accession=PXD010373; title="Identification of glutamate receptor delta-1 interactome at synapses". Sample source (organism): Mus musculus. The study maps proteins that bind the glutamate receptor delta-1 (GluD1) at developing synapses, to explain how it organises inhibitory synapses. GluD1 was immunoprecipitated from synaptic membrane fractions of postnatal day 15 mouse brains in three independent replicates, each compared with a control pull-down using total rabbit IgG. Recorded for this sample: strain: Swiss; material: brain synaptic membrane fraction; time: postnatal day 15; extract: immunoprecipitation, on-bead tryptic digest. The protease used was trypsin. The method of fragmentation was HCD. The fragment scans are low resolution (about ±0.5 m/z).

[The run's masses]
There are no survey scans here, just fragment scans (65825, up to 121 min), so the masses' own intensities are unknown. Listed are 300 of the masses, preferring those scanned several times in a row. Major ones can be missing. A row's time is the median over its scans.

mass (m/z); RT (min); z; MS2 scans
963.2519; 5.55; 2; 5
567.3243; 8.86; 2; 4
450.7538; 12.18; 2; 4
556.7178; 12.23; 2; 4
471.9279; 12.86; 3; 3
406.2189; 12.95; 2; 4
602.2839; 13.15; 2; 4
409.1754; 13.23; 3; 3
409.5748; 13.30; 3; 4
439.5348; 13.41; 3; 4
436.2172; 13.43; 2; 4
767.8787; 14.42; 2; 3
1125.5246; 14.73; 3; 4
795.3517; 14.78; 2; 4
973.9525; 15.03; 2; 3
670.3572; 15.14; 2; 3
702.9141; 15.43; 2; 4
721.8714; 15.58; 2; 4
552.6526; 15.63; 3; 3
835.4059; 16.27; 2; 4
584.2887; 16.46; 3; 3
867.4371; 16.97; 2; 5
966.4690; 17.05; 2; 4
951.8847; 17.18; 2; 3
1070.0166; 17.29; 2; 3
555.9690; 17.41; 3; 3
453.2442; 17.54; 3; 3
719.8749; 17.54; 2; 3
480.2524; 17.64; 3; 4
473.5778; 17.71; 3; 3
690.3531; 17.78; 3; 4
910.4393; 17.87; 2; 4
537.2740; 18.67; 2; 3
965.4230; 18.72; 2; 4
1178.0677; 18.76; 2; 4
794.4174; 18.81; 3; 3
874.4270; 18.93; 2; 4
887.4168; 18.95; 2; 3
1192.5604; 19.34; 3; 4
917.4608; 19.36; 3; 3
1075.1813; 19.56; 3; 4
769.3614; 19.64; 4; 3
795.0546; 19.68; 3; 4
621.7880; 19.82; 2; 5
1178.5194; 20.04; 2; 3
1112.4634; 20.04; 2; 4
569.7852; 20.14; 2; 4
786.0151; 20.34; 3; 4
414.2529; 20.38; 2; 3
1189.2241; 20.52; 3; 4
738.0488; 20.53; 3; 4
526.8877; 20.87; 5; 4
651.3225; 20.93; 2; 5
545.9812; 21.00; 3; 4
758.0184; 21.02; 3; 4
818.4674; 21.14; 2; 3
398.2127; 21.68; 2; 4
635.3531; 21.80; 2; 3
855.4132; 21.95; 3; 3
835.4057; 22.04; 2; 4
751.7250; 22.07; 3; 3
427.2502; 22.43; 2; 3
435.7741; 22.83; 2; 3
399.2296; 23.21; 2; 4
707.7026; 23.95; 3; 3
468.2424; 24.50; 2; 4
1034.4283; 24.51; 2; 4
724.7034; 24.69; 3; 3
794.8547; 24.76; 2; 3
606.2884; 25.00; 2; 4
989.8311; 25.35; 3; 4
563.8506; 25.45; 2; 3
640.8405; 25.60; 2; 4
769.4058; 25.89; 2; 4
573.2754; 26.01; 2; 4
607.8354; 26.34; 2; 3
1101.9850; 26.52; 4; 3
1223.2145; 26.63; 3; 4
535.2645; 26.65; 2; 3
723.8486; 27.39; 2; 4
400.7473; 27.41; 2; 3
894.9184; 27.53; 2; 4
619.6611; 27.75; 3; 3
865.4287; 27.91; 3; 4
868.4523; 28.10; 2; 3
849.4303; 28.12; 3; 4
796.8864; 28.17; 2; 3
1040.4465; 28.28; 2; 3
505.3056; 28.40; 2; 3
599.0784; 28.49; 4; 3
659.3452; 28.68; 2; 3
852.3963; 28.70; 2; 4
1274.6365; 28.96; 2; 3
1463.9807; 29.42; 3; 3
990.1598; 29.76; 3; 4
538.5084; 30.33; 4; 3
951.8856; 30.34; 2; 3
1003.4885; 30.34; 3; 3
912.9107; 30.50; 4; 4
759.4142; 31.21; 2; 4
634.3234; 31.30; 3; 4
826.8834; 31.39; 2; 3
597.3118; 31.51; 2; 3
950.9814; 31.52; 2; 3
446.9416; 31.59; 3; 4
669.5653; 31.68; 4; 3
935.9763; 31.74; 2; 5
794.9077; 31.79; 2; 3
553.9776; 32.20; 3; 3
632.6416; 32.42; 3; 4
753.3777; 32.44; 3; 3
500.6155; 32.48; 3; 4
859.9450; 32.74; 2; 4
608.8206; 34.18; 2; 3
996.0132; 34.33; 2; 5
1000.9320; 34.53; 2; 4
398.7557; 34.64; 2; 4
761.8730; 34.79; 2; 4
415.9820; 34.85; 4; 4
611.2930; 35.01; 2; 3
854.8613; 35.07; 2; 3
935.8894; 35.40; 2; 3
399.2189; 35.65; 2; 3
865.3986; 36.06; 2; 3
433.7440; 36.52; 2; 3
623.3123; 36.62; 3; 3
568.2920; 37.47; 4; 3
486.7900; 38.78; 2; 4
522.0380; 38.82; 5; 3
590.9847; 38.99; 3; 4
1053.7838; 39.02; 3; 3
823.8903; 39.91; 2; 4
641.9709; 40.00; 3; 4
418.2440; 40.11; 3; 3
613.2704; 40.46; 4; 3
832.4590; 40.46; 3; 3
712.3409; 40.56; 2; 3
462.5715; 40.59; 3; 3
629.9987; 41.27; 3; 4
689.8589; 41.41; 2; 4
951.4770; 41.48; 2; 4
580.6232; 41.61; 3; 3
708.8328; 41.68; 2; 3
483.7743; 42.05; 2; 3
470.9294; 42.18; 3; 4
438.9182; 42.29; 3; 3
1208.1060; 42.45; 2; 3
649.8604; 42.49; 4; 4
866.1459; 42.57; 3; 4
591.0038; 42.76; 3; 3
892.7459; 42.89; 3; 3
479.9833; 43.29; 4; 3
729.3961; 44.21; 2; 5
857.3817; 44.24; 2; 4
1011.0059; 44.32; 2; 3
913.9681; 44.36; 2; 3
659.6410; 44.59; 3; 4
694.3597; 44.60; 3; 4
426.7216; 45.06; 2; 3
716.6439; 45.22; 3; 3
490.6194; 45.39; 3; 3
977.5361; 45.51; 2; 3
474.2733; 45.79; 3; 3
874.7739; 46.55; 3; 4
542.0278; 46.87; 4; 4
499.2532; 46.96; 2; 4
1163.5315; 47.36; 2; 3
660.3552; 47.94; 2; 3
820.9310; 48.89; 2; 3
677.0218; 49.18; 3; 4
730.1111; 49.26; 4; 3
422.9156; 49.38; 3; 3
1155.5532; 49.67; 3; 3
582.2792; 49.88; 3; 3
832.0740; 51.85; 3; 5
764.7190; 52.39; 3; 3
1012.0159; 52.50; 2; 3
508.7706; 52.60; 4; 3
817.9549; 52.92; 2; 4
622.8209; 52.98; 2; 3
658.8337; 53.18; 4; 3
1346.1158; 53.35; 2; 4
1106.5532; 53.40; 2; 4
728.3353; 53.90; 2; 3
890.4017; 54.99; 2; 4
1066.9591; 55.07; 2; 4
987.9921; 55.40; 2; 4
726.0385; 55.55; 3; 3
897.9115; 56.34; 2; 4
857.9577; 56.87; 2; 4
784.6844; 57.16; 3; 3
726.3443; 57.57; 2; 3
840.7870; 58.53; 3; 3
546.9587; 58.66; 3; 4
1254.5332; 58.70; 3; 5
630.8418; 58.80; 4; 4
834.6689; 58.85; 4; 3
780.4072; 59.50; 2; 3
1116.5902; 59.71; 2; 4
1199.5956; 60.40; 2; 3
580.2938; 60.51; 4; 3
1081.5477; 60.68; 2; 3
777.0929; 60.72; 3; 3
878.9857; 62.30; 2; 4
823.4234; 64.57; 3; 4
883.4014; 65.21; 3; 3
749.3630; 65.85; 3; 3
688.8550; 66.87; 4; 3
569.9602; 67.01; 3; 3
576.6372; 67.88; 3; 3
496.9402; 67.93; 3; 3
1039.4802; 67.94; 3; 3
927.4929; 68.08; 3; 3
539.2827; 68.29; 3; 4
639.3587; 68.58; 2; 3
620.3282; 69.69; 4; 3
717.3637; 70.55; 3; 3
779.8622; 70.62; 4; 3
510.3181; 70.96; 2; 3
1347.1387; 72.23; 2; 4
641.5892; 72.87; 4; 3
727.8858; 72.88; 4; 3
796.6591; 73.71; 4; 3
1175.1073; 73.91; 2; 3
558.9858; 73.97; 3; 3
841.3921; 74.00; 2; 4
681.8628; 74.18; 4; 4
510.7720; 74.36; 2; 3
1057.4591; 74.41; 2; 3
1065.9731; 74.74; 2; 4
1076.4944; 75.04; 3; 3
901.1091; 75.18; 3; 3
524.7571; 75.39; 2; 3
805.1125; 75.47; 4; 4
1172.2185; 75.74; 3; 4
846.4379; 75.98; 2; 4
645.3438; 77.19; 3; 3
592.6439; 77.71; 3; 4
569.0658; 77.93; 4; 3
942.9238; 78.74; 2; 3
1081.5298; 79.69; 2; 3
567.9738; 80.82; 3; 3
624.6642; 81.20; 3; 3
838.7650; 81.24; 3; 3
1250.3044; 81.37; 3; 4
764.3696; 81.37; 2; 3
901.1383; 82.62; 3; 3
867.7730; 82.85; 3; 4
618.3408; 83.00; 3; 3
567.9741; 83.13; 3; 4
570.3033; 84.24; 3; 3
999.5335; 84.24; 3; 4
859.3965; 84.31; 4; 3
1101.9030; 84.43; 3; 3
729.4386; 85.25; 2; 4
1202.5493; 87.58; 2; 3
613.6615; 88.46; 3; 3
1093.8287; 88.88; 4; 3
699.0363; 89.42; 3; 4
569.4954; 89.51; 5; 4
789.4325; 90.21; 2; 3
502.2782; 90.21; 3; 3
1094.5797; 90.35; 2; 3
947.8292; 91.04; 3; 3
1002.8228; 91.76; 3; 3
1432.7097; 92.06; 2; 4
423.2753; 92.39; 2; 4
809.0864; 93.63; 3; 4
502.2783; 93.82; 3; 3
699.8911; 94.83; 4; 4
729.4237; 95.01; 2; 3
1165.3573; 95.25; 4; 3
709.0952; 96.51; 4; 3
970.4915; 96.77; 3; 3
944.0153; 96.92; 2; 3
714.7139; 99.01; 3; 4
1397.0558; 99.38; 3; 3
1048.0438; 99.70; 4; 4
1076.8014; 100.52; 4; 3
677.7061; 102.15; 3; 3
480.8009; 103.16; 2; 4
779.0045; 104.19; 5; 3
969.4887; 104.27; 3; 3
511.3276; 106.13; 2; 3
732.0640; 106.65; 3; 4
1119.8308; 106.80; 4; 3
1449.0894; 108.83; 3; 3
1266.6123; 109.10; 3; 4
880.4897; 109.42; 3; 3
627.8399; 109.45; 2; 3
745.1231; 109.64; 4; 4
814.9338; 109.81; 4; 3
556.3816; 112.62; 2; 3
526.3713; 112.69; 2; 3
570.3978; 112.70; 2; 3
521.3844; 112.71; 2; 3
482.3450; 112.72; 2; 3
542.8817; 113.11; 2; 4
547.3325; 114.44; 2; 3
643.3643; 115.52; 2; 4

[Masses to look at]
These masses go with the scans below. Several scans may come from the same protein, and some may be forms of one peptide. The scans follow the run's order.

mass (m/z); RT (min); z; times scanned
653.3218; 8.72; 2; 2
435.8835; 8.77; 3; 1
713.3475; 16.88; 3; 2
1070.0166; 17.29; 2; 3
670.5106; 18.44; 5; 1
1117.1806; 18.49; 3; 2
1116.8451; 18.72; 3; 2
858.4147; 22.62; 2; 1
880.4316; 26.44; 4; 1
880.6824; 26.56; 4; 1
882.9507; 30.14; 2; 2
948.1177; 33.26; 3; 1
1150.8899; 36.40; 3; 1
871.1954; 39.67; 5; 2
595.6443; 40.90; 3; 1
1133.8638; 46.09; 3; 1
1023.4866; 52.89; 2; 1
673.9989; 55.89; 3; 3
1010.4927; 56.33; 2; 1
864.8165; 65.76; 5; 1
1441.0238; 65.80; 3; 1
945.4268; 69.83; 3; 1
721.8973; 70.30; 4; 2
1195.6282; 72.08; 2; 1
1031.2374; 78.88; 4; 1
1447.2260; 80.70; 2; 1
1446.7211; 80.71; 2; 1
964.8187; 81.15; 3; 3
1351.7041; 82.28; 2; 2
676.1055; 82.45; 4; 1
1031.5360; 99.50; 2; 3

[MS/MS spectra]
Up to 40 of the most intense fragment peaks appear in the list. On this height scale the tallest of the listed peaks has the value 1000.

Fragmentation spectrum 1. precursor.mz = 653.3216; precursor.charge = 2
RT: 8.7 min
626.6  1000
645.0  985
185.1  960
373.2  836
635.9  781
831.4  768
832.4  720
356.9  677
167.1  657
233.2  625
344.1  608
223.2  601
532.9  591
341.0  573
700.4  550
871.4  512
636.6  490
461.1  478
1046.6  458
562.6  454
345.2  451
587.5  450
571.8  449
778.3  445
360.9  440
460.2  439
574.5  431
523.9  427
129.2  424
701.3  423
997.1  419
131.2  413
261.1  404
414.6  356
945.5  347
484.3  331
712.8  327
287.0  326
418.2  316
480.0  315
Peak labels:
233.2,a(2)
261.1,b(2)
344.1,b(3)-H2O
373.2,y(3)
460.2,y(4)
831.4,y(7)
Proposed peptides:
1. EMTLDQKSPEK (good, 90%)

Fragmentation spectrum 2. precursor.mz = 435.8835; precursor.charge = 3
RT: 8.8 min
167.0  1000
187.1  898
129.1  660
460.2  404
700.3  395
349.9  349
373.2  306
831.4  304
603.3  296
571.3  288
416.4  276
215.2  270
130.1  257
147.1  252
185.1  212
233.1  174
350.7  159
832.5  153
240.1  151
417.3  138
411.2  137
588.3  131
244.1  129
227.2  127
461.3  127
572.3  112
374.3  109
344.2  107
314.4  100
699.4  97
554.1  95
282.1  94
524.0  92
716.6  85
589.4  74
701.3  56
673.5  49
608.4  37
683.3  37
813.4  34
The same neutral mass as scan 1, at another charge and at about the same time. Shared peaks include that scan's y(3), y(4) and y(7).
Peak labels:
129.1,y(1)-H2O
147.1,y(1)
187.1,y(3)²⁺
233.1,a(2)
344.2,b(3)-H2O
373.2,y(3)
374.3,y(3) 13C
416.4,y(7)²⁺
460.2,y(4)
461.3,y(4) 13C
571.3,y(5)-NH3 or b(10)-H2O²⁺
588.3,y(5)
699.4,y(6)-NH3
700.3,b(6)-H2O
813.4,y(7)-H2O
831.4,y(7)
832.5,y(7) 13C
Proposed peptides:
1. EMTLDQKSPEK (firm, 99%)

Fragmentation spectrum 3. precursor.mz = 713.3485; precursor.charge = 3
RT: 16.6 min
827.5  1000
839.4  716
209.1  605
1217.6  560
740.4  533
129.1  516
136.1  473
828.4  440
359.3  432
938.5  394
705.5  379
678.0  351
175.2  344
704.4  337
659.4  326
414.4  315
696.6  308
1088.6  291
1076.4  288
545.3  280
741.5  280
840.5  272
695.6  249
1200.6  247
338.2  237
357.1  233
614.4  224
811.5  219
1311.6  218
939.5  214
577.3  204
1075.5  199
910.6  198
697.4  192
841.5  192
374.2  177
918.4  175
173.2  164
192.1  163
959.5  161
Peak labels:
136.1,imm Y
175.2,y(1)
359.3,y(3)
414.4,b(4)
545.3,y(5)
577.3,b(5)
659.4,y(6)
740.4,b(6) or b(14)²⁺
811.5,a(7)
827.5,y(8)
828.4,y(8) 13C
839.4,b(7)
840.5,b(7) 13C
910.6,a(8)
938.5,b(8)
939.5,b(8) 13C
1200.6,y(12)
1311.6,b(12)
Proposed peptides:
1. VRASYYVVSGNDPANGEPSR (firm, 99%)

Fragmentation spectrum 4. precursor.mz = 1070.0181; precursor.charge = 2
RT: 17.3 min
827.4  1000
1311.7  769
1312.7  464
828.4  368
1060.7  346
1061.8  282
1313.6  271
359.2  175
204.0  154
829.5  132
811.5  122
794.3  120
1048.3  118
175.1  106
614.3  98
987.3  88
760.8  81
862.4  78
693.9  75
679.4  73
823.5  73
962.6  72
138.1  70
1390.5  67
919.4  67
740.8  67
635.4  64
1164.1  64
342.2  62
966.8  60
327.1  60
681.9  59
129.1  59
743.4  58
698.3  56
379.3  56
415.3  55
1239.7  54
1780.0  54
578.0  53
Peak labels:
175.1,y(1)
327.1,b(3)
342.2,y(3)-NH3
359.2,y(3)
811.5,a(7)
827.4,y(8)
828.4,y(8) 13C
1060.7,precursor-H2O²⁺
1311.7,b(12)
1312.7,b(12) 13C
1390.5,b(13)-H2O
1780.0,b(17)
Proposed peptides:
1. VRASYYVVSGNDPANGEPSR picked at isotope +1 (good, 90%)

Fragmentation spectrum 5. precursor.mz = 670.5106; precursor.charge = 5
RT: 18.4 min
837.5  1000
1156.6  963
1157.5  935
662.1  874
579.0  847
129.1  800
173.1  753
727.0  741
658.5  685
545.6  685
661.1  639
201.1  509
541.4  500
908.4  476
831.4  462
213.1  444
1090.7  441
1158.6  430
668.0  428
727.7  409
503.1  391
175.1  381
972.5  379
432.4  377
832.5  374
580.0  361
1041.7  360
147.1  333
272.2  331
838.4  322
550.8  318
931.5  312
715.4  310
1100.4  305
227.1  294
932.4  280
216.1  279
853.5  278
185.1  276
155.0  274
Peak labels:
173.1,a(2)
175.1,y(1)
185.1,b(4)-H2O²⁺
201.1,b(2)
272.2,b(5)²⁺
550.8,b(12)²⁺
579.0,y(10)²⁺
727.0,y(20)³⁺ or b(16)-H2O²⁺
831.4,y(7)
972.5,b(10)
1100.4,b(12)
1156.6,y(10)
Proposed peptides:
1. AEGEREGEGGAGAPDSSSFSSKVPEVTESHTTR (good, 90%)

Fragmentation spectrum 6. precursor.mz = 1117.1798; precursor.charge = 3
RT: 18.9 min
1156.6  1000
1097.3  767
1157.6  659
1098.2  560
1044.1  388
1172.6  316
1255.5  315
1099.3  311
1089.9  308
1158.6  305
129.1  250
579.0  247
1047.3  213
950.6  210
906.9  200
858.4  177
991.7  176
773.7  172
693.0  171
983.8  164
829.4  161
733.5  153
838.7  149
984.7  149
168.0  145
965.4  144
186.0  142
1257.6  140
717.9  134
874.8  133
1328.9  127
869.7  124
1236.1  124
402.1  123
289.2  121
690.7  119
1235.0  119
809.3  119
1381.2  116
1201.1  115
Peak labels:
579.0,y(10)²⁺
858.4,b(8)
983.8,y(18)²⁺ or b(21)²⁺
991.7,b(30)³⁺
1047.3,b(22)²⁺
1089.9,y(20)²⁺
1097.3,b(23)²⁺
1156.6,y(10)
1157.6,y(10) 13C
1201.1,b(25)-H2O²⁺
1255.5,y(11)
Proposed peptides:
1. AEGEREGEGGAGAPDSSSFSSKVPEVTESHTTR picked at isotope +1 (tentative, 60%)
2. none of these (tentative, 40%)

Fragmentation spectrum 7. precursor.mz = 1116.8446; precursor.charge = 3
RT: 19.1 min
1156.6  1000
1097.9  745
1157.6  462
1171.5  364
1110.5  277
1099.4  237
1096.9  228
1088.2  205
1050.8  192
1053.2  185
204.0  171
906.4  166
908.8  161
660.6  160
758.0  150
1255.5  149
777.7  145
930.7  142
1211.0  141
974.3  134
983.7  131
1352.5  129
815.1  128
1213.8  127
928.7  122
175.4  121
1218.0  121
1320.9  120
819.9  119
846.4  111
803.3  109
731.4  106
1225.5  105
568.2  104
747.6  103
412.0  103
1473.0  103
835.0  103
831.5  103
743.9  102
Same neutral mass as scan 5, in a different charge state. Recurring here: scan 5's y(1), y(7) and y(10).
Peak labels:
175.4,y(1)
831.5,y(7)
983.7,y(18)²⁺ or b(21)²⁺
1088.2,b(23)-H2O²⁺
1096.9,b(23)²⁺
1156.6,y(10)
1157.6,y(10) 13C
1171.5,b(13)
1218.0,y(24)²⁺
1255.5,y(11)
1473.0,y(29)-H2O²⁺
Proposed peptides:
1. AEGEREGEGGAGAPDSSSFSSKVPEVTESHTTR (good, 90%)

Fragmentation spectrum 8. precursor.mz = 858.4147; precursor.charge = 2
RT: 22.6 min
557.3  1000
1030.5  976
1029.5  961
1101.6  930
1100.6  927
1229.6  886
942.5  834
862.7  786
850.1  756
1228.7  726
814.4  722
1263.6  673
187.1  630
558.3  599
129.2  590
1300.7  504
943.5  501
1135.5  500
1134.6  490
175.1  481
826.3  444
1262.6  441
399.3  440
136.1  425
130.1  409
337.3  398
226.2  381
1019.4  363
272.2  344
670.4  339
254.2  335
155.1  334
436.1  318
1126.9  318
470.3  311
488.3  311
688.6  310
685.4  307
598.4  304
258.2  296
Peak labels:
175.1,y(1)
488.3,b(5)
557.3,y(5)
670.4,y(6)
814.4,y(8)
942.5,y(10)
943.5,y(10) 13C
1029.5,y(11)
1100.6,y(12)
1228.7,y(14)
Proposed peptides:
1. ETGEAGAASGAGSLPGEVR (good, 90%)

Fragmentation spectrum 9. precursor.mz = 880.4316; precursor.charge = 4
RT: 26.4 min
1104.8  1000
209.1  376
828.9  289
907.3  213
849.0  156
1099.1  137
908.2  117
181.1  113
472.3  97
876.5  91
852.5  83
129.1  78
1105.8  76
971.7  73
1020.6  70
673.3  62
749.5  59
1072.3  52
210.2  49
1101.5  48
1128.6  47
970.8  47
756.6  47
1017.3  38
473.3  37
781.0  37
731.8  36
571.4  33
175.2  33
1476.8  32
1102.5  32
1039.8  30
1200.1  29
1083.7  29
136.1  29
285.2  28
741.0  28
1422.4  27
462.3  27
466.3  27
Peak labels:
175.2,y(1)
181.1,a(2)
209.1,b(2)
462.3,b(5)
472.3,y(4)
473.3,y(4) 13C
571.4,y(5)
756.6,y(7)
907.3,y(17)²⁺
1020.6,y(19)²⁺
1083.7,y(10)-H2O
1101.5,y(10)
1102.5,y(10) 13C
1476.8,y(27)-H2O²⁺
Proposed peptides:
1. HAPGVSKEDAEEQTVKPGPEEAMSEEGKVPLSR (good, 90%)

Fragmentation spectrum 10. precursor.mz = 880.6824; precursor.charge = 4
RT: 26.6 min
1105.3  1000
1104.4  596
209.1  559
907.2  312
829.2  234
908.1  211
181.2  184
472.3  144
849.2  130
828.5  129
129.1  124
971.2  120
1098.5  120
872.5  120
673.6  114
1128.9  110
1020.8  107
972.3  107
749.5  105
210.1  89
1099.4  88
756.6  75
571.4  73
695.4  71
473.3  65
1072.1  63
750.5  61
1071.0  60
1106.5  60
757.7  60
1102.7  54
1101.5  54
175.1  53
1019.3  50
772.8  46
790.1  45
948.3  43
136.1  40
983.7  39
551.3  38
Peak labels:
175.1,y(1)
181.2,a(2)
209.1,b(2)
472.3,y(4)
551.3,y(10)²⁺
571.4,y(5)
756.6,y(7)
790.1,b(15)²⁺
907.2,y(17)²⁺
948.3,y(26)³⁺
971.2,y(18)²⁺
983.7,b(28)³⁺
1020.8,y(19)²⁺
1071.0,y(20)²⁺
1072.1,y(30)³⁺
1101.5,y(10)
1104.4,y(31)³⁺ or b(11)-NH3
Proposed peptides:
1. HAPGVSKEDAEEQTVKPGPEEAMSEEGKVPLSR picked at isotope +1 (good, 90%)

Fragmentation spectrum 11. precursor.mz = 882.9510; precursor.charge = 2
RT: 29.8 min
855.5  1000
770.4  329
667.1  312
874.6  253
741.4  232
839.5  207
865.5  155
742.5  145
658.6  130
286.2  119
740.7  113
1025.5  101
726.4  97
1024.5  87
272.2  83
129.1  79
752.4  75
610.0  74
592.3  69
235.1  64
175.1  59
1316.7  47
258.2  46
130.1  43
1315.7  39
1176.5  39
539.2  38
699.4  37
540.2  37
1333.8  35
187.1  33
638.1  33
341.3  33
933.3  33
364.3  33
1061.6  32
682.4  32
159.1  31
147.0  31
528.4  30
Peak labels:
159.1,imm W
175.1,y(1)
258.2,a(2)
272.2,y(2)
286.2,b(2)
667.1,y(12)²⁺
740.7,y(13)²⁺
741.4,y(7)
742.5,y(7) 13C
839.5,y(8)-NH3
1024.5,b(8)
1315.7,y(12)-NH3
Proposed peptides:
1. VWFPHELDGQGARPR (good, 90%)

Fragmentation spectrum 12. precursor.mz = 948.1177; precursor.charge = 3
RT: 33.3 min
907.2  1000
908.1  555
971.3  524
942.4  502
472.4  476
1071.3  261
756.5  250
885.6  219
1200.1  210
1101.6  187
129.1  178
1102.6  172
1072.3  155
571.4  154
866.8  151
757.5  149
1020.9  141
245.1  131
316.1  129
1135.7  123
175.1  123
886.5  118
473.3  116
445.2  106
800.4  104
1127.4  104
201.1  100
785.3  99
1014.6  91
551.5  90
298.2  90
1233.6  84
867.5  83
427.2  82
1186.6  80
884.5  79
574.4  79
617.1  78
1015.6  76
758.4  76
Compared with scan 9, the neutral mass is about 676.37 Da lighter. Shared peaks include scan 9's y(1), y(4), y(5), y(7), y(10), y(17)²⁺ and y(19)²⁺.
Peak labels:
175.1,y(1)
245.1,b(2)
298.2,b(3)-H2O
316.1,b(3)
427.2,b(4)-H2O
445.2,b(4)
472.4,y(4)
473.3,y(4) 13C
551.5,y(10)²⁺
571.4,y(5)
574.4,b(5)
617.1,y(11)²⁺
756.5,y(7)
757.5,y(7) 13C
785.3,b(7)-H2O
800.4,y(22)³⁺
866.8,y(24)³⁺
885.6,y(8)
886.5,y(8) 13C
907.2,y(17)²⁺
942.4,precursor-H2O³⁺
971.3,y(18)²⁺
1014.6,y(9)
1020.9,y(19)²⁺
1071.3,y(20)²⁺
1101.6,y(10)
Proposed peptides:
1. EDAEEQTVKPGPEEAMSEEGKVPLSR (firm, 99%)

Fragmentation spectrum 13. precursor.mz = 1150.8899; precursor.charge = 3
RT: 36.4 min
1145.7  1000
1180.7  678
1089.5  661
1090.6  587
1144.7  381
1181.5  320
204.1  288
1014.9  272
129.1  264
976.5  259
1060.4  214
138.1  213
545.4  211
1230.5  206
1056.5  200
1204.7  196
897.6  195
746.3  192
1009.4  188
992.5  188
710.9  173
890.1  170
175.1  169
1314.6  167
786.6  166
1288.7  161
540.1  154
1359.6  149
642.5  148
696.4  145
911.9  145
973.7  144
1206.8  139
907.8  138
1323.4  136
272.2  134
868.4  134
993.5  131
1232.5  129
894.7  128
Peak labels:
129.1,y(1)-H2O
545.4,y(11)²⁺
642.5,a(6)
746.3,b(14)²⁺
894.7,y(18)²⁺
992.5,y(10)
993.5,y(10) 13C
1089.5,y(11)
1144.7,precursor-H2O³⁺
1180.7,b(23)²⁺
Proposed peptides:
1. KPSPFLSHSGDHEANGPGETSLNPPGFATATAEK picked at isotope +2 (tentative, 55%)
2. none of these (tentative, 45%)

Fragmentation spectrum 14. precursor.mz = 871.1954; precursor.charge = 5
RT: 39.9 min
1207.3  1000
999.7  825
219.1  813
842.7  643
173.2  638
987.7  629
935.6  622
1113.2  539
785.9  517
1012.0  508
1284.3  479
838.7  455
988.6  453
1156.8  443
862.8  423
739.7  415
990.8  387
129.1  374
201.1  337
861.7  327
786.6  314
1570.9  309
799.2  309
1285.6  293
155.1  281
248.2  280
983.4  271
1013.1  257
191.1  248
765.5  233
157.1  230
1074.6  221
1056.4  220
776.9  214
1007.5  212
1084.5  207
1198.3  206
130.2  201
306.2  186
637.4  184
Peak labels:
191.1,a(2)
201.1,b(2)-H2O
219.1,b(2)
248.2,y(2)
306.2,b(3)
776.9,y(13)²⁺
838.7,b(9)
935.6,b(10)
983.4,y(25)³⁺
Proposed peptides:
1. M(ox)ASPPPSGPPSAAHTPFHQSPVEEKSEPQDFQEDSWGDTK picked at isotope +3 (good, 90%)

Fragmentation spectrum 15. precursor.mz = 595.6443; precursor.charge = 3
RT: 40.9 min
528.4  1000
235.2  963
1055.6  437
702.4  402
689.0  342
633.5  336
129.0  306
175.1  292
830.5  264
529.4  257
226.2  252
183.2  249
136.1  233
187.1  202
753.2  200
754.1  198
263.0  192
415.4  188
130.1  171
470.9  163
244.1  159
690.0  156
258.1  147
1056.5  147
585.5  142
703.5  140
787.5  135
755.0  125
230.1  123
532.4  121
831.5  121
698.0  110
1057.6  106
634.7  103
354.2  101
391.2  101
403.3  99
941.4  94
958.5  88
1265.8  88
Peak labels:
175.1,y(1)
235.2,a(2)
263.0,b(2)
391.2,b(3)
403.3,y(3)
470.9,y(8)-H2O²⁺
528.4,y(9)²⁺
633.5,y(11)²⁺
689.0,y(12)-H2O²⁺
698.0,y(12)²⁺
702.4,y(6)
703.5,y(6) 13C
830.5,y(7)
831.5,y(7) 13C
958.5,y(8)
1055.6,y(9)
1056.5,y(9) 13C
1265.8,y(11)
Proposed peptides:
1. DFQEPLPQKGLEVER (firm, 99%)

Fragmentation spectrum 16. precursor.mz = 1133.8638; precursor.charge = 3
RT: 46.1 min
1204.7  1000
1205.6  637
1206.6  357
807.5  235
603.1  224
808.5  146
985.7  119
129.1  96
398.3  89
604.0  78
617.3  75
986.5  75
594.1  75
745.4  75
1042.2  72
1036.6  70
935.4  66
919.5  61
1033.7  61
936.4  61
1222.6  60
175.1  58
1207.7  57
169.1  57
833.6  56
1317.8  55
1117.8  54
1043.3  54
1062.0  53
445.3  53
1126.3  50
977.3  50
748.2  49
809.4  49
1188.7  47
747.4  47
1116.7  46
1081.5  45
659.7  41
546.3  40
Peak labels:
175.1,y(1)
445.3,b(5)
546.3,b(6)
603.1,y(11)²⁺
617.3,b(7)
745.4,b(8)
807.5,y(7)
808.5,y(7) 13C
919.5,b(10)
935.4,y(8)
985.7,b(20)²⁺
1036.6,y(9)
1042.2,b(21)²⁺
1188.7,y(22)-H2O²⁺
1204.7,y(11)
1205.6,y(11) 13C
1222.6,b(13)
1317.8,y(12)
Proposed peptides:
1. KASGTTAQSSSSESEDGDEDLIPATQPSTYALR (good, 90%)

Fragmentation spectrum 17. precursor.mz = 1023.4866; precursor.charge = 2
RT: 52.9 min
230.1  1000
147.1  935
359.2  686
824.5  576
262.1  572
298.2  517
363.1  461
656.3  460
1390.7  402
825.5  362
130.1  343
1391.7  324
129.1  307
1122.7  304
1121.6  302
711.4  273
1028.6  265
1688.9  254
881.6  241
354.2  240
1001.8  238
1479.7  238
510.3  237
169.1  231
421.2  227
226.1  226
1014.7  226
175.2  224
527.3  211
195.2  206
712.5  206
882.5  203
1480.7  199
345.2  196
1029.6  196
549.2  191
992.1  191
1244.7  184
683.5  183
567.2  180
Peak labels:
129.1,y(1)-H2O
130.1,y(1)-NH3
147.1,y(1)
230.1,b(2)
262.1,y(2)
345.2,y(3)-H2O
359.2,b(3)
363.1,y(3)
510.3,y(4) or b(5)-NH3
527.3,b(5)
549.2,y(5)-H2O
567.2,y(5)
656.3,b(6)
881.6,b(8)
1014.7,precursor-H2O²⁺
1390.7,y(12)
1391.7,y(12) 13C
1479.7,b(13)
1480.7,b(13) 13C
Proposed peptides:
1. TQEPAEPQKDELLGFTDQ (firm, 99%)

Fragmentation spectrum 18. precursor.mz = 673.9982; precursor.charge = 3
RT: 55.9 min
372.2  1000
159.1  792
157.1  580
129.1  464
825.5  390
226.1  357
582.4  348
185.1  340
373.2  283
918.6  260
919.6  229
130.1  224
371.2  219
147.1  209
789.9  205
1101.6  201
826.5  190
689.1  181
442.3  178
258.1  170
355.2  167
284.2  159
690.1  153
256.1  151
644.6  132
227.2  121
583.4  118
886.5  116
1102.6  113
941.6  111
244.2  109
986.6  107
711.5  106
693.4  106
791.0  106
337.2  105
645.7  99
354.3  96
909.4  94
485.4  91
Peak labels:
129.1,y(1)-H2O
147.1,y(1)
157.1,a(2)
159.1,imm W
185.1,b(2)
258.1,y(2)-NH3
354.3,y(3)-H2O
355.2,y(3)-NH3
371.2,b(3)
372.2,y(3)
373.2,y(3) 13C
442.3,b(4)
485.4,y(4)
582.4,y(5)
583.4,y(5) 13C
689.1,y(11)²⁺
693.4,y(6)-H2O
711.5,y(6)
789.9,y(13)²⁺
825.5,y(14)²⁺
909.4,y(15)-H2O²⁺
918.6,y(15)²⁺
986.6,y(8)
1101.6,y(9)
1102.6,y(9) 13C
Proposed peptides:
1. SPWASDFKDFQEPLPQK (firm, 99%)

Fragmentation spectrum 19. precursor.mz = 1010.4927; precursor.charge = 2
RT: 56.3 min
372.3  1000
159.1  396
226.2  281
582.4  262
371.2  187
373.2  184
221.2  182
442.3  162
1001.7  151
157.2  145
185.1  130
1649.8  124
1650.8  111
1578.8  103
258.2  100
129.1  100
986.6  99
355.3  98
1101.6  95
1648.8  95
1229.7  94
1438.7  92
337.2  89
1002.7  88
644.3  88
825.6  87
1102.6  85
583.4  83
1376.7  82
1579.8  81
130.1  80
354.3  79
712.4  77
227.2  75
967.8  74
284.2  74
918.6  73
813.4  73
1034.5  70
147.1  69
Same neutral mass as scan 18, at another charge and at about the same time. Recurring here: that scan's b(4), y(1), y(3), y(5), y(8), y(9), y(14)²⁺ and y(15)²⁺.
Peak labels:
129.1,y(1)-H2O
147.1,y(1)
157.2,a(2)
159.1,imm W
185.1,b(2)
258.2,y(2)-NH3
354.3,y(3)-H2O
355.3,y(3)-NH3
371.2,b(3)
372.3,y(3)
373.2,y(3) 13C
442.3,b(4)
582.4,y(5)
583.4,y(5) 13C
644.3,b(6)
825.6,y(14)²⁺
918.6,y(15)²⁺
986.6,y(8)
1001.7,precursor-H2O²⁺
1034.5,b(9)
1101.6,y(9)
1102.6,y(9) 13C
1229.7,y(10)
1376.7,y(11)
1438.7,b(12)
1578.8,y(13)
1579.8,y(13) 13C
1648.8,b(14)
1649.8,y(14)
1650.8,y(14) 13C
Proposed peptides:
1. SPWASDFKDFQEPLPQK (firm, 99%)

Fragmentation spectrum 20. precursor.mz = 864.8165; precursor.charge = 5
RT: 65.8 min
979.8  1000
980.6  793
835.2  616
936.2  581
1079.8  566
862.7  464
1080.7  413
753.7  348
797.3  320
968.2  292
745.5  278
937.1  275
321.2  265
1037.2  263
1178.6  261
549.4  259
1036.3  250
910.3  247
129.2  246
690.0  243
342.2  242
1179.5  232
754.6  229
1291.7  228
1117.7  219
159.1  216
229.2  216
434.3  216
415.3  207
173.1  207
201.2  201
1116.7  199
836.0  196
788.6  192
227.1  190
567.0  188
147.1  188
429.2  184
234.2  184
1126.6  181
Peak labels:
129.2,y(1)-H2O
147.1,y(1)
159.1,imm W
234.2,y(2)
321.2,y(3)
434.3,y(4)
549.4,y(5)
690.0,y(13)²⁺
753.7,b(12)²⁺
797.3,b(13)²⁺
835.2,y(23)³⁺
862.7,y(16)²⁺
910.3,y(25)³⁺ or b(15)²⁺
936.2,y(17)²⁺
979.8,y(18)²⁺ or y(9)
1036.3,y(19)²⁺
1079.8,y(20)²⁺
1116.7,b(19)-H2O²⁺
1178.6,b(9)
1179.5,b(9) 13C
1291.7,y(12)
Proposed peptides:
1. EQQLHKDLWPMVSPEDTQSLSFSEESPSKETSLDISSK (good, 90%)

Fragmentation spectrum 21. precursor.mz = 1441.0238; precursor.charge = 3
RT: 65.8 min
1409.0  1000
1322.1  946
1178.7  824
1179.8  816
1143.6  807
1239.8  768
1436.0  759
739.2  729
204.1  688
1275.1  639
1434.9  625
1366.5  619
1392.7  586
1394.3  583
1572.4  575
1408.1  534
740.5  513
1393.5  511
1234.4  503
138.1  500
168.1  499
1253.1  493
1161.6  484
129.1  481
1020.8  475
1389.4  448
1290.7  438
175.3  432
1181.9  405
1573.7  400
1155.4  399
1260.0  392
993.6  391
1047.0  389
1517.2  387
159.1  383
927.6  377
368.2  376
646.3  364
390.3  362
Peak labels:
129.1,y(1)-H2O
159.1,imm W
368.2,b(3)-H2O
1143.6,y(21)²⁺
1178.7,b(9)
1181.9,b(20)²⁺
1408.1,y(26)²⁺
1434.9,precursor-H2O³⁺
Proposed peptides:
1. EQQLHKDLWPMVSPEDTQSLSFSEESPSKETSLDISSK picked at isotope +1 (tentative, 50%)
2. none of these (tentative, 50%)

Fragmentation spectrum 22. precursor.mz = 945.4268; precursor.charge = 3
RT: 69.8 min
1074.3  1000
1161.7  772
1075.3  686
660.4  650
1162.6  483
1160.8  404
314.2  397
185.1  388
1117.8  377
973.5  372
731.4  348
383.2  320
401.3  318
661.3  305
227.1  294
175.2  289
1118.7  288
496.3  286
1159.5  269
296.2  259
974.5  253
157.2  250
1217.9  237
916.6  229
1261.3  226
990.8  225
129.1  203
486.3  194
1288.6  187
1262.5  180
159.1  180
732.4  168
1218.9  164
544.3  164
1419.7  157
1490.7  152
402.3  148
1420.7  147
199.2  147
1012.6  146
Peak labels:
157.2,a(2) or y(1)-H2O
159.1,imm W
175.2,y(1)
185.1,b(2)
296.2,b(3)-H2O
314.2,b(3)
383.2,b(4)-H2O
401.3,b(4)
486.3,a(5)
496.3,b(5)-H2O
660.4,y(6)
661.3,y(6) 13C
731.4,y(7)
732.4,y(7) 13C
916.6,y(9) or y(26)³⁺
973.5,y(10)
974.5,y(10) 13C
1074.3,y(20)²⁺
1117.8,y(21)²⁺
1159.5,y(11)
1160.8,y(22)²⁺
1217.9,y(23)²⁺
1261.3,y(24)²⁺
1288.6,y(12)
1419.7,y(13)
1420.7,y(13) 13C
1490.7,y(14)
Proposed peptides:
1. SPESLSSPAMEDLAMEWGGKAPGSEDR (firm, 99%)

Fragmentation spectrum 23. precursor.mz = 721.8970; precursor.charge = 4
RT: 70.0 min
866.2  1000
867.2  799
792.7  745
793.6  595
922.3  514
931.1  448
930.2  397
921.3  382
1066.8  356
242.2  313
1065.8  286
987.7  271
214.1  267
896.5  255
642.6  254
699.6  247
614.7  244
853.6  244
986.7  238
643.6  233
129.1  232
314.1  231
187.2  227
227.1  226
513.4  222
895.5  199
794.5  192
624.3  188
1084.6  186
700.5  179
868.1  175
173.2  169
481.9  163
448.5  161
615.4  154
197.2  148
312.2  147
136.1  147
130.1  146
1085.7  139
Peak labels:
129.1,y(1)-H2O
214.1,a(2)
242.2,b(2)
312.2,b(3)-NH3
513.4,y(5)
624.3,b(6)-H2O or y(6)-NH3
699.6,y(13)²⁺
792.7,y(15)²⁺
866.2,y(16)²⁺
895.5,b(9)-H2O
896.5,b(9)-NH3
930.2,y(17)²⁺
986.7,y(18)²⁺
1065.8,y(20)²⁺
1084.6,y(10)
1085.7,y(10) 13C
Proposed peptides:
1. QLSPESLGTLQFGELSLGKEEKGPLVK (good, 90%)

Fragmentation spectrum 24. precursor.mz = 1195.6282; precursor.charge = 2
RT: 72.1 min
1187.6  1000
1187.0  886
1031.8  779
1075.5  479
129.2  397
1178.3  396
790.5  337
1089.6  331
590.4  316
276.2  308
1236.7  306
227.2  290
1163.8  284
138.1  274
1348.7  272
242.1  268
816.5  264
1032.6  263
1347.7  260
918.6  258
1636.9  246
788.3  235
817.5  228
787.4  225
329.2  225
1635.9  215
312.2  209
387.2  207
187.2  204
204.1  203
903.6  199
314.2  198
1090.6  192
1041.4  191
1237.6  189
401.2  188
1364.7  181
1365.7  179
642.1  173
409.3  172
Peak labels:
129.2,y(1)-H2O
242.1,b(2)
276.2,y(2)
312.2,b(3)-NH3
329.2,b(3)
387.2,y(3)-H2O
409.3,b(4)-NH3
590.4,y(5)
790.5,y(7)
903.6,y(8)
918.6,y(17)²⁺
1031.8,y(19)²⁺
1032.6,y(9)
1075.5,y(20)²⁺
1089.6,y(10)
1090.6,y(10) 13C
1187.0,precursor-H2O²⁺
1236.7,y(11)
1237.6,y(11) 13C
1347.7,y(12)-NH3
1348.7,y(12)-NH3 13C
1364.7,y(12)
1365.7,y(12) 13C
1635.9,y(15)
1636.9,y(15) 13C
Proposed peptides:
1. QLSPESLGTLQFGELSLGKEEK (firm, 99%)

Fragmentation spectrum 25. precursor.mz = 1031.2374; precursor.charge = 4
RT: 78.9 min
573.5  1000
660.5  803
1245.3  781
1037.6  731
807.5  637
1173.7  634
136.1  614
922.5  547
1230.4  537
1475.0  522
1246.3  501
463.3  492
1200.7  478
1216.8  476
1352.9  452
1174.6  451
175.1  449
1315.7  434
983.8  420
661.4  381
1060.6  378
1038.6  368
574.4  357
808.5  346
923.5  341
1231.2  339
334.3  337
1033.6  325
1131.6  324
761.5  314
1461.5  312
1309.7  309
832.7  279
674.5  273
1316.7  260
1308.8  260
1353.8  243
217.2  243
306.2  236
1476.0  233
Peak labels:
136.1,imm Y
175.1,y(1)
573.5,y(5)
574.4,y(5) 13C
660.5,y(6)
661.4,y(6) 13C
674.5,b(6)
761.5,b(7)
807.5,y(7)
808.5,y(7) 13C
922.5,y(8)
923.5,y(8) 13C
983.8,y(27)³⁺
1037.6,y(9)
1038.6,y(9) 13C
1060.6,b(10)
1173.7,b(11)
1174.6,b(11) 13C
1200.7,y(10)
1216.8,y(22)²⁺
1245.3,y(23)²⁺
1309.7,y(24)²⁺
1315.7,y(11)
1316.7,y(11) 13C
1475.0,y(27)²⁺
Proposed peptides:
1. VKEFGISPSDIPFSQ(deam)GGGSRPDLSPSYDYDDFSPSITR (tentative, 40%)
2. none of these (tentative, 60%)

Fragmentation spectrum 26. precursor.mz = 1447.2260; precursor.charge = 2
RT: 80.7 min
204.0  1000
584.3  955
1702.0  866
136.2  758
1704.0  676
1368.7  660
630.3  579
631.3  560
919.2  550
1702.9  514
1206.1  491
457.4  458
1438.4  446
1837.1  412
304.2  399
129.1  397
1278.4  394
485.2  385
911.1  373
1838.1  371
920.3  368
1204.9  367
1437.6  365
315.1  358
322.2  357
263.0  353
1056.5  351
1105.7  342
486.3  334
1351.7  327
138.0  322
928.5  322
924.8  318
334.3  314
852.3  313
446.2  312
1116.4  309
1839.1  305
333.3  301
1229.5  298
Peak labels:
129.1,y(1)-H2O
136.2,imm Y
204.0,y(2)
304.2,b(3)-H2O
322.2,b(3)
333.3,y(3)
446.2,y(4)
485.2,b(4)
584.3,b(5)
630.3,y(6)
919.2,y(18)²⁺
1056.5,b(10)
1105.7,y(22)²⁺
1204.9,y(24)²⁺
1368.7,y(13)
1437.6,precursor-H2O²⁺
1837.1,y(18)
1838.1,y(18) 13C
Proposed peptides:
1. ASYYVVSGNDPANGEPSRAVLDALLEGK picked at isotope +1 (good, 90%)

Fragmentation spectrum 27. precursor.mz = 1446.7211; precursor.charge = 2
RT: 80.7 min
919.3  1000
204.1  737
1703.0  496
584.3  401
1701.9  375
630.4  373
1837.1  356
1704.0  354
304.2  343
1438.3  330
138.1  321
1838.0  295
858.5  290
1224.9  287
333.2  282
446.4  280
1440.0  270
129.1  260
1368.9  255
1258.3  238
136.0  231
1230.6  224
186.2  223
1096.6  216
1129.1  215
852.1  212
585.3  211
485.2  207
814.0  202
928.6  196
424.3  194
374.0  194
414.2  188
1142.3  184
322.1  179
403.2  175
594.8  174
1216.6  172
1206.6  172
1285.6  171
Peak labels:
129.1,y(1)-H2O
136.0,imm Y
186.2,y(2)-H2O
204.1,y(2)
304.2,b(3)-H2O
322.1,b(3)
333.2,y(3)
446.4,y(4)
485.2,b(4)
584.3,b(5)
630.4,y(6)
858.5,y(8)
919.3,y(18)²⁺
1096.6,y(22)-H2O²⁺
1206.6,b(12)-H2O
1224.9,b(12)
1368.9,y(13)
1837.1,y(18)
1838.0,y(18) 13C
Proposed peptides:
1. ASYYVVSGNDPANGEPSRAVLDALLEGK (good, 90%)

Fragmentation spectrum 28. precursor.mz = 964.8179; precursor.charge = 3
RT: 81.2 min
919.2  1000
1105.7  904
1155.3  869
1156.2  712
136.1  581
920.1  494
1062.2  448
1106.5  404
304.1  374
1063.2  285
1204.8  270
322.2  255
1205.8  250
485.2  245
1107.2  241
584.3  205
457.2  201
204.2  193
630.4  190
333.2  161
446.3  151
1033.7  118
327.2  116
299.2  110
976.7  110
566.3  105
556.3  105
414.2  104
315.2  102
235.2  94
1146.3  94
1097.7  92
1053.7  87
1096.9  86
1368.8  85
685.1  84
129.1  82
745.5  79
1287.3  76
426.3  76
Same neutral mass as scan 27, at another charge and at about the same time. Shared peaks include scan 27's b(4), b(5), y(2), y(3), y(4), y(6), y(13) and y(18)²⁺.
Peak labels:
129.1,y(1)-H2O
136.1,imm Y
204.2,y(2)
304.1,b(3)-H2O
315.2,y(3)-H2O
322.2,b(3)
333.2,y(3)
446.3,y(4)
457.2,a(4)
485.2,b(4)
556.3,a(5)
566.3,b(5)-H2O
584.3,b(5)
630.4,y(6)
685.1,y(13)²⁺
745.5,y(7)
919.2,y(18)²⁺
976.7,y(19)²⁺
1033.7,y(20)²⁺
1062.2,y(21)²⁺
1105.7,y(22)²⁺
1146.3,y(23)-H2O²⁺
1155.3,y(23)²⁺
1204.8,y(24)²⁺
1368.8,y(13)
Proposed peptides:
1. ASYYVVSGNDPANGEPSRAVLDALLEGK (firm, 99%)

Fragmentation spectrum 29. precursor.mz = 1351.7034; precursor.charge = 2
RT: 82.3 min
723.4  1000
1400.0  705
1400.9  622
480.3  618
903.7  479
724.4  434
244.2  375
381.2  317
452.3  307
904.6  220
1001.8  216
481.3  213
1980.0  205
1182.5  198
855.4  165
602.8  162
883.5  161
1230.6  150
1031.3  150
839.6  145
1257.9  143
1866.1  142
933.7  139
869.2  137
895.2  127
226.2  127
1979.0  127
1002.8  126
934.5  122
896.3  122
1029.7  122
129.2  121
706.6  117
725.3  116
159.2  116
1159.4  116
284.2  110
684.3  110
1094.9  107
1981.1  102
Peak labels:
129.2,y(1)-H2O
159.2,imm W
226.2,y(2)-H2O
244.2,y(2)
706.6,y(6)-NH3
723.4,y(6)
724.4,y(6) 13C
855.4,a(8)
869.2,b(16)²⁺
883.5,b(8)
933.7,b(17)²⁺
1182.5,b(11)
1866.1,b(17)
1979.0,b(18)
Proposed peptides:
1. STPPTRNEPTTPSWLAEIPPWVPK picked at isotope +1 (good, 90%)

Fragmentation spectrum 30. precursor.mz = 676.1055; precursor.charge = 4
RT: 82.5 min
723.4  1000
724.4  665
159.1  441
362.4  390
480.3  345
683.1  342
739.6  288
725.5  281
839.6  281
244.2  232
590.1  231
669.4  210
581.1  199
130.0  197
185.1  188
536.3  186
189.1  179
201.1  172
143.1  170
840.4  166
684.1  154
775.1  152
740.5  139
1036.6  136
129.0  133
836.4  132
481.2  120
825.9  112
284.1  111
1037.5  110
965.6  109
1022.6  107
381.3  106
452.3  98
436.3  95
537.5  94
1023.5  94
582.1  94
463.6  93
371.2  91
Peak labels:
129.0,y(1)-H2O
130.0,y(1)-NH3
159.1,imm W
189.1,b(2)
244.2,y(2)
362.4,y(6)²⁺
723.4,y(6)
836.4,y(7)
965.6,y(8)
1022.6,y(18)-H2O²⁺
1036.6,y(9)
1037.5,y(9) 13C
Proposed peptides:
1. STPPTRNEPTTPSWLAEIPPWVPK (good, 90%)

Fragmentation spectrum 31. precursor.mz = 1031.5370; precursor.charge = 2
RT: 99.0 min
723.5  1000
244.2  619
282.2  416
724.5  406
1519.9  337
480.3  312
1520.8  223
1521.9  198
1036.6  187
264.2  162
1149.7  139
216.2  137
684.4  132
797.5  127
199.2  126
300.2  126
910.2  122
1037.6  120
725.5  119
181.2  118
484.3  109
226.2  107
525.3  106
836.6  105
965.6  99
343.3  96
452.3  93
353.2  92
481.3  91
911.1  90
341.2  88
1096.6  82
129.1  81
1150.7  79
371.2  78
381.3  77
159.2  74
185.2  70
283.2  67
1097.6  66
Against scan 30, this peptide measures about 639.33 Da lighter. The peaks in common include scan 30's y(6), y(7), y(8) and y(9).
Peak labels:
129.1,y(1)-H2O
159.2,imm W
216.2,a(2)
226.2,y(2)-H2O or b(2)-H2O
244.2,y(2) or b(2)
341.2,b(3)
343.3,y(3)
525.3,b(5)-H2O
723.5,y(6)
724.5,y(6) 13C
836.6,y(7)
910.2,y(16)²⁺
965.6,y(8)
1036.6,y(9)
1037.6,y(9) 13C
1097.6,b(10)
1149.7,y(10)
1150.7,y(10) 13C
1519.9,y(13)
1520.8,y(13) 13C
Proposed peptides:
1. NEPTTPSWLAEIPPWVPK (firm, 99%)

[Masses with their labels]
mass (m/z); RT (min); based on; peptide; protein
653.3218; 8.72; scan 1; EMTLDQKSPEK; Map1a
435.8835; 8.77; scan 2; EMTLDQKSPEK; Map1a
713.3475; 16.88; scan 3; VRASYYVVSGNDPANGEPSR; Map1a
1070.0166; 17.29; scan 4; VRASYYVVSGNDPANGEPSR picked at isotope +1; Map1a
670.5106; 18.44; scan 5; AEGEREGEGGAGAPDSSSFSSKVPEVTESHTTR; Map1a
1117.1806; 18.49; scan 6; AEGEREGEGGAGAPDSSSFSSKVPEVTESHTTR picked at isotope +1 (uncertain); Map1a, if the peptide is right
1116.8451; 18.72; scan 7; AEGEREGEGGAGAPDSSSFSSKVPEVTESHTTR; Map1a
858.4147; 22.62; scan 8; ETGEAGAASGAGSLPGEVR; Map1a
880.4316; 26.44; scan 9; HAPGVSKEDAEEQTVKPGPEEAMSEEGKVPLSR; Map1a
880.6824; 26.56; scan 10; HAPGVSKEDAEEQTVKPGPEEAMSEEGKVPLSR picked at isotope +1; Map1a
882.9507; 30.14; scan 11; VWFPHELDGQGARPR; Map1a
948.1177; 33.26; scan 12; EDAEEQTVKPGPEEAMSEEGKVPLSR; Map1a
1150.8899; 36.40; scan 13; KPSPFLSHSGDHEANGPGETSLNPPGFATATAEK picked at isotope +2 (uncertain); Map1a, if the peptide is right
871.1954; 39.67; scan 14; M(ox)ASPPPSGPPSAAHTPFHQSPVEEKSEPQDFQEDSWGDTK picked at isotope +3; Map1a
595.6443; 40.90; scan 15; DFQEPLPQKGLEVER; Map1a
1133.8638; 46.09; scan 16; KASGTTAQSSSSESEDGDEDLIPATQPSTYALR; Tcof1
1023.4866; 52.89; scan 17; TQEPAEPQKDELLGFTDQ; Map1a
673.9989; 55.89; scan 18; SPWASDFKDFQEPLPQK; Map1a
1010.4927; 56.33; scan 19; SPWASDFKDFQEPLPQK; Map1a
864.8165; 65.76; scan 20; EQQLHKDLWPMVSPEDTQSLSFSEESPSKETSLDISSK; Map1a
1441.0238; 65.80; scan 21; EQQLHKDLWPMVSPEDTQSLSFSEESPSKETSLDISSK picked at isotope +1 (uncertain); Map1a, if the peptide is right
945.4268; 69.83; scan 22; SPESLSSPAMEDLAMEWGGKAPGSEDR; Map1a
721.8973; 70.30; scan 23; QLSPESLGTLQFGELSLGKEEKGPLVK; Map1a
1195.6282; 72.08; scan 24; QLSPESLGTLQFGELSLGKEEK; Map1a
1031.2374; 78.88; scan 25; VKEFGISPSDIPFSQ(deam)GGGSRPDLSPSYDYDDFSPSITR (only a guess); Kif2a, if the peptide is right
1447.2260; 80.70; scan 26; ASYYVVSGNDPANGEPSRAVLDALLEGK picked at isotope +1; Map1a
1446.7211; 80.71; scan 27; ASYYVVSGNDPANGEPSRAVLDALLEGK; Map1a
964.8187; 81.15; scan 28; ASYYVVSGNDPANGEPSRAVLDALLEGK; Map1a
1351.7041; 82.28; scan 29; STPPTRNEPTTPSWLAEIPPWVPK picked at isotope +1; Map1a
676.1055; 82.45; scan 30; STPPTRNEPTTPSWLAEIPPWVPK; Map1a
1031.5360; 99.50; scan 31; NEPTTPSWLAEIPPWVPK; Map1a

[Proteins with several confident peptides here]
- Scans 1, 2, 3, 4, 5, 7, 8, 9, 10, 11, 12, 14, 15, 17, 18, 19, 20, 22, 23, 24, 26, 27, 28, 29, 30 and 31: 18 peptides of Microtubule-associated protein 1A (Map1a, Q9QYR6). These scans cover residues 989-1061, 1094-1130, 1165-1229, 1310-1336, 1573-1583, 1678-1692, 1720-1742, 1796-1819, 1883-1915 and 2688-2717 of its 2776 residues. Scans 6, 13 and 21 may belong here too.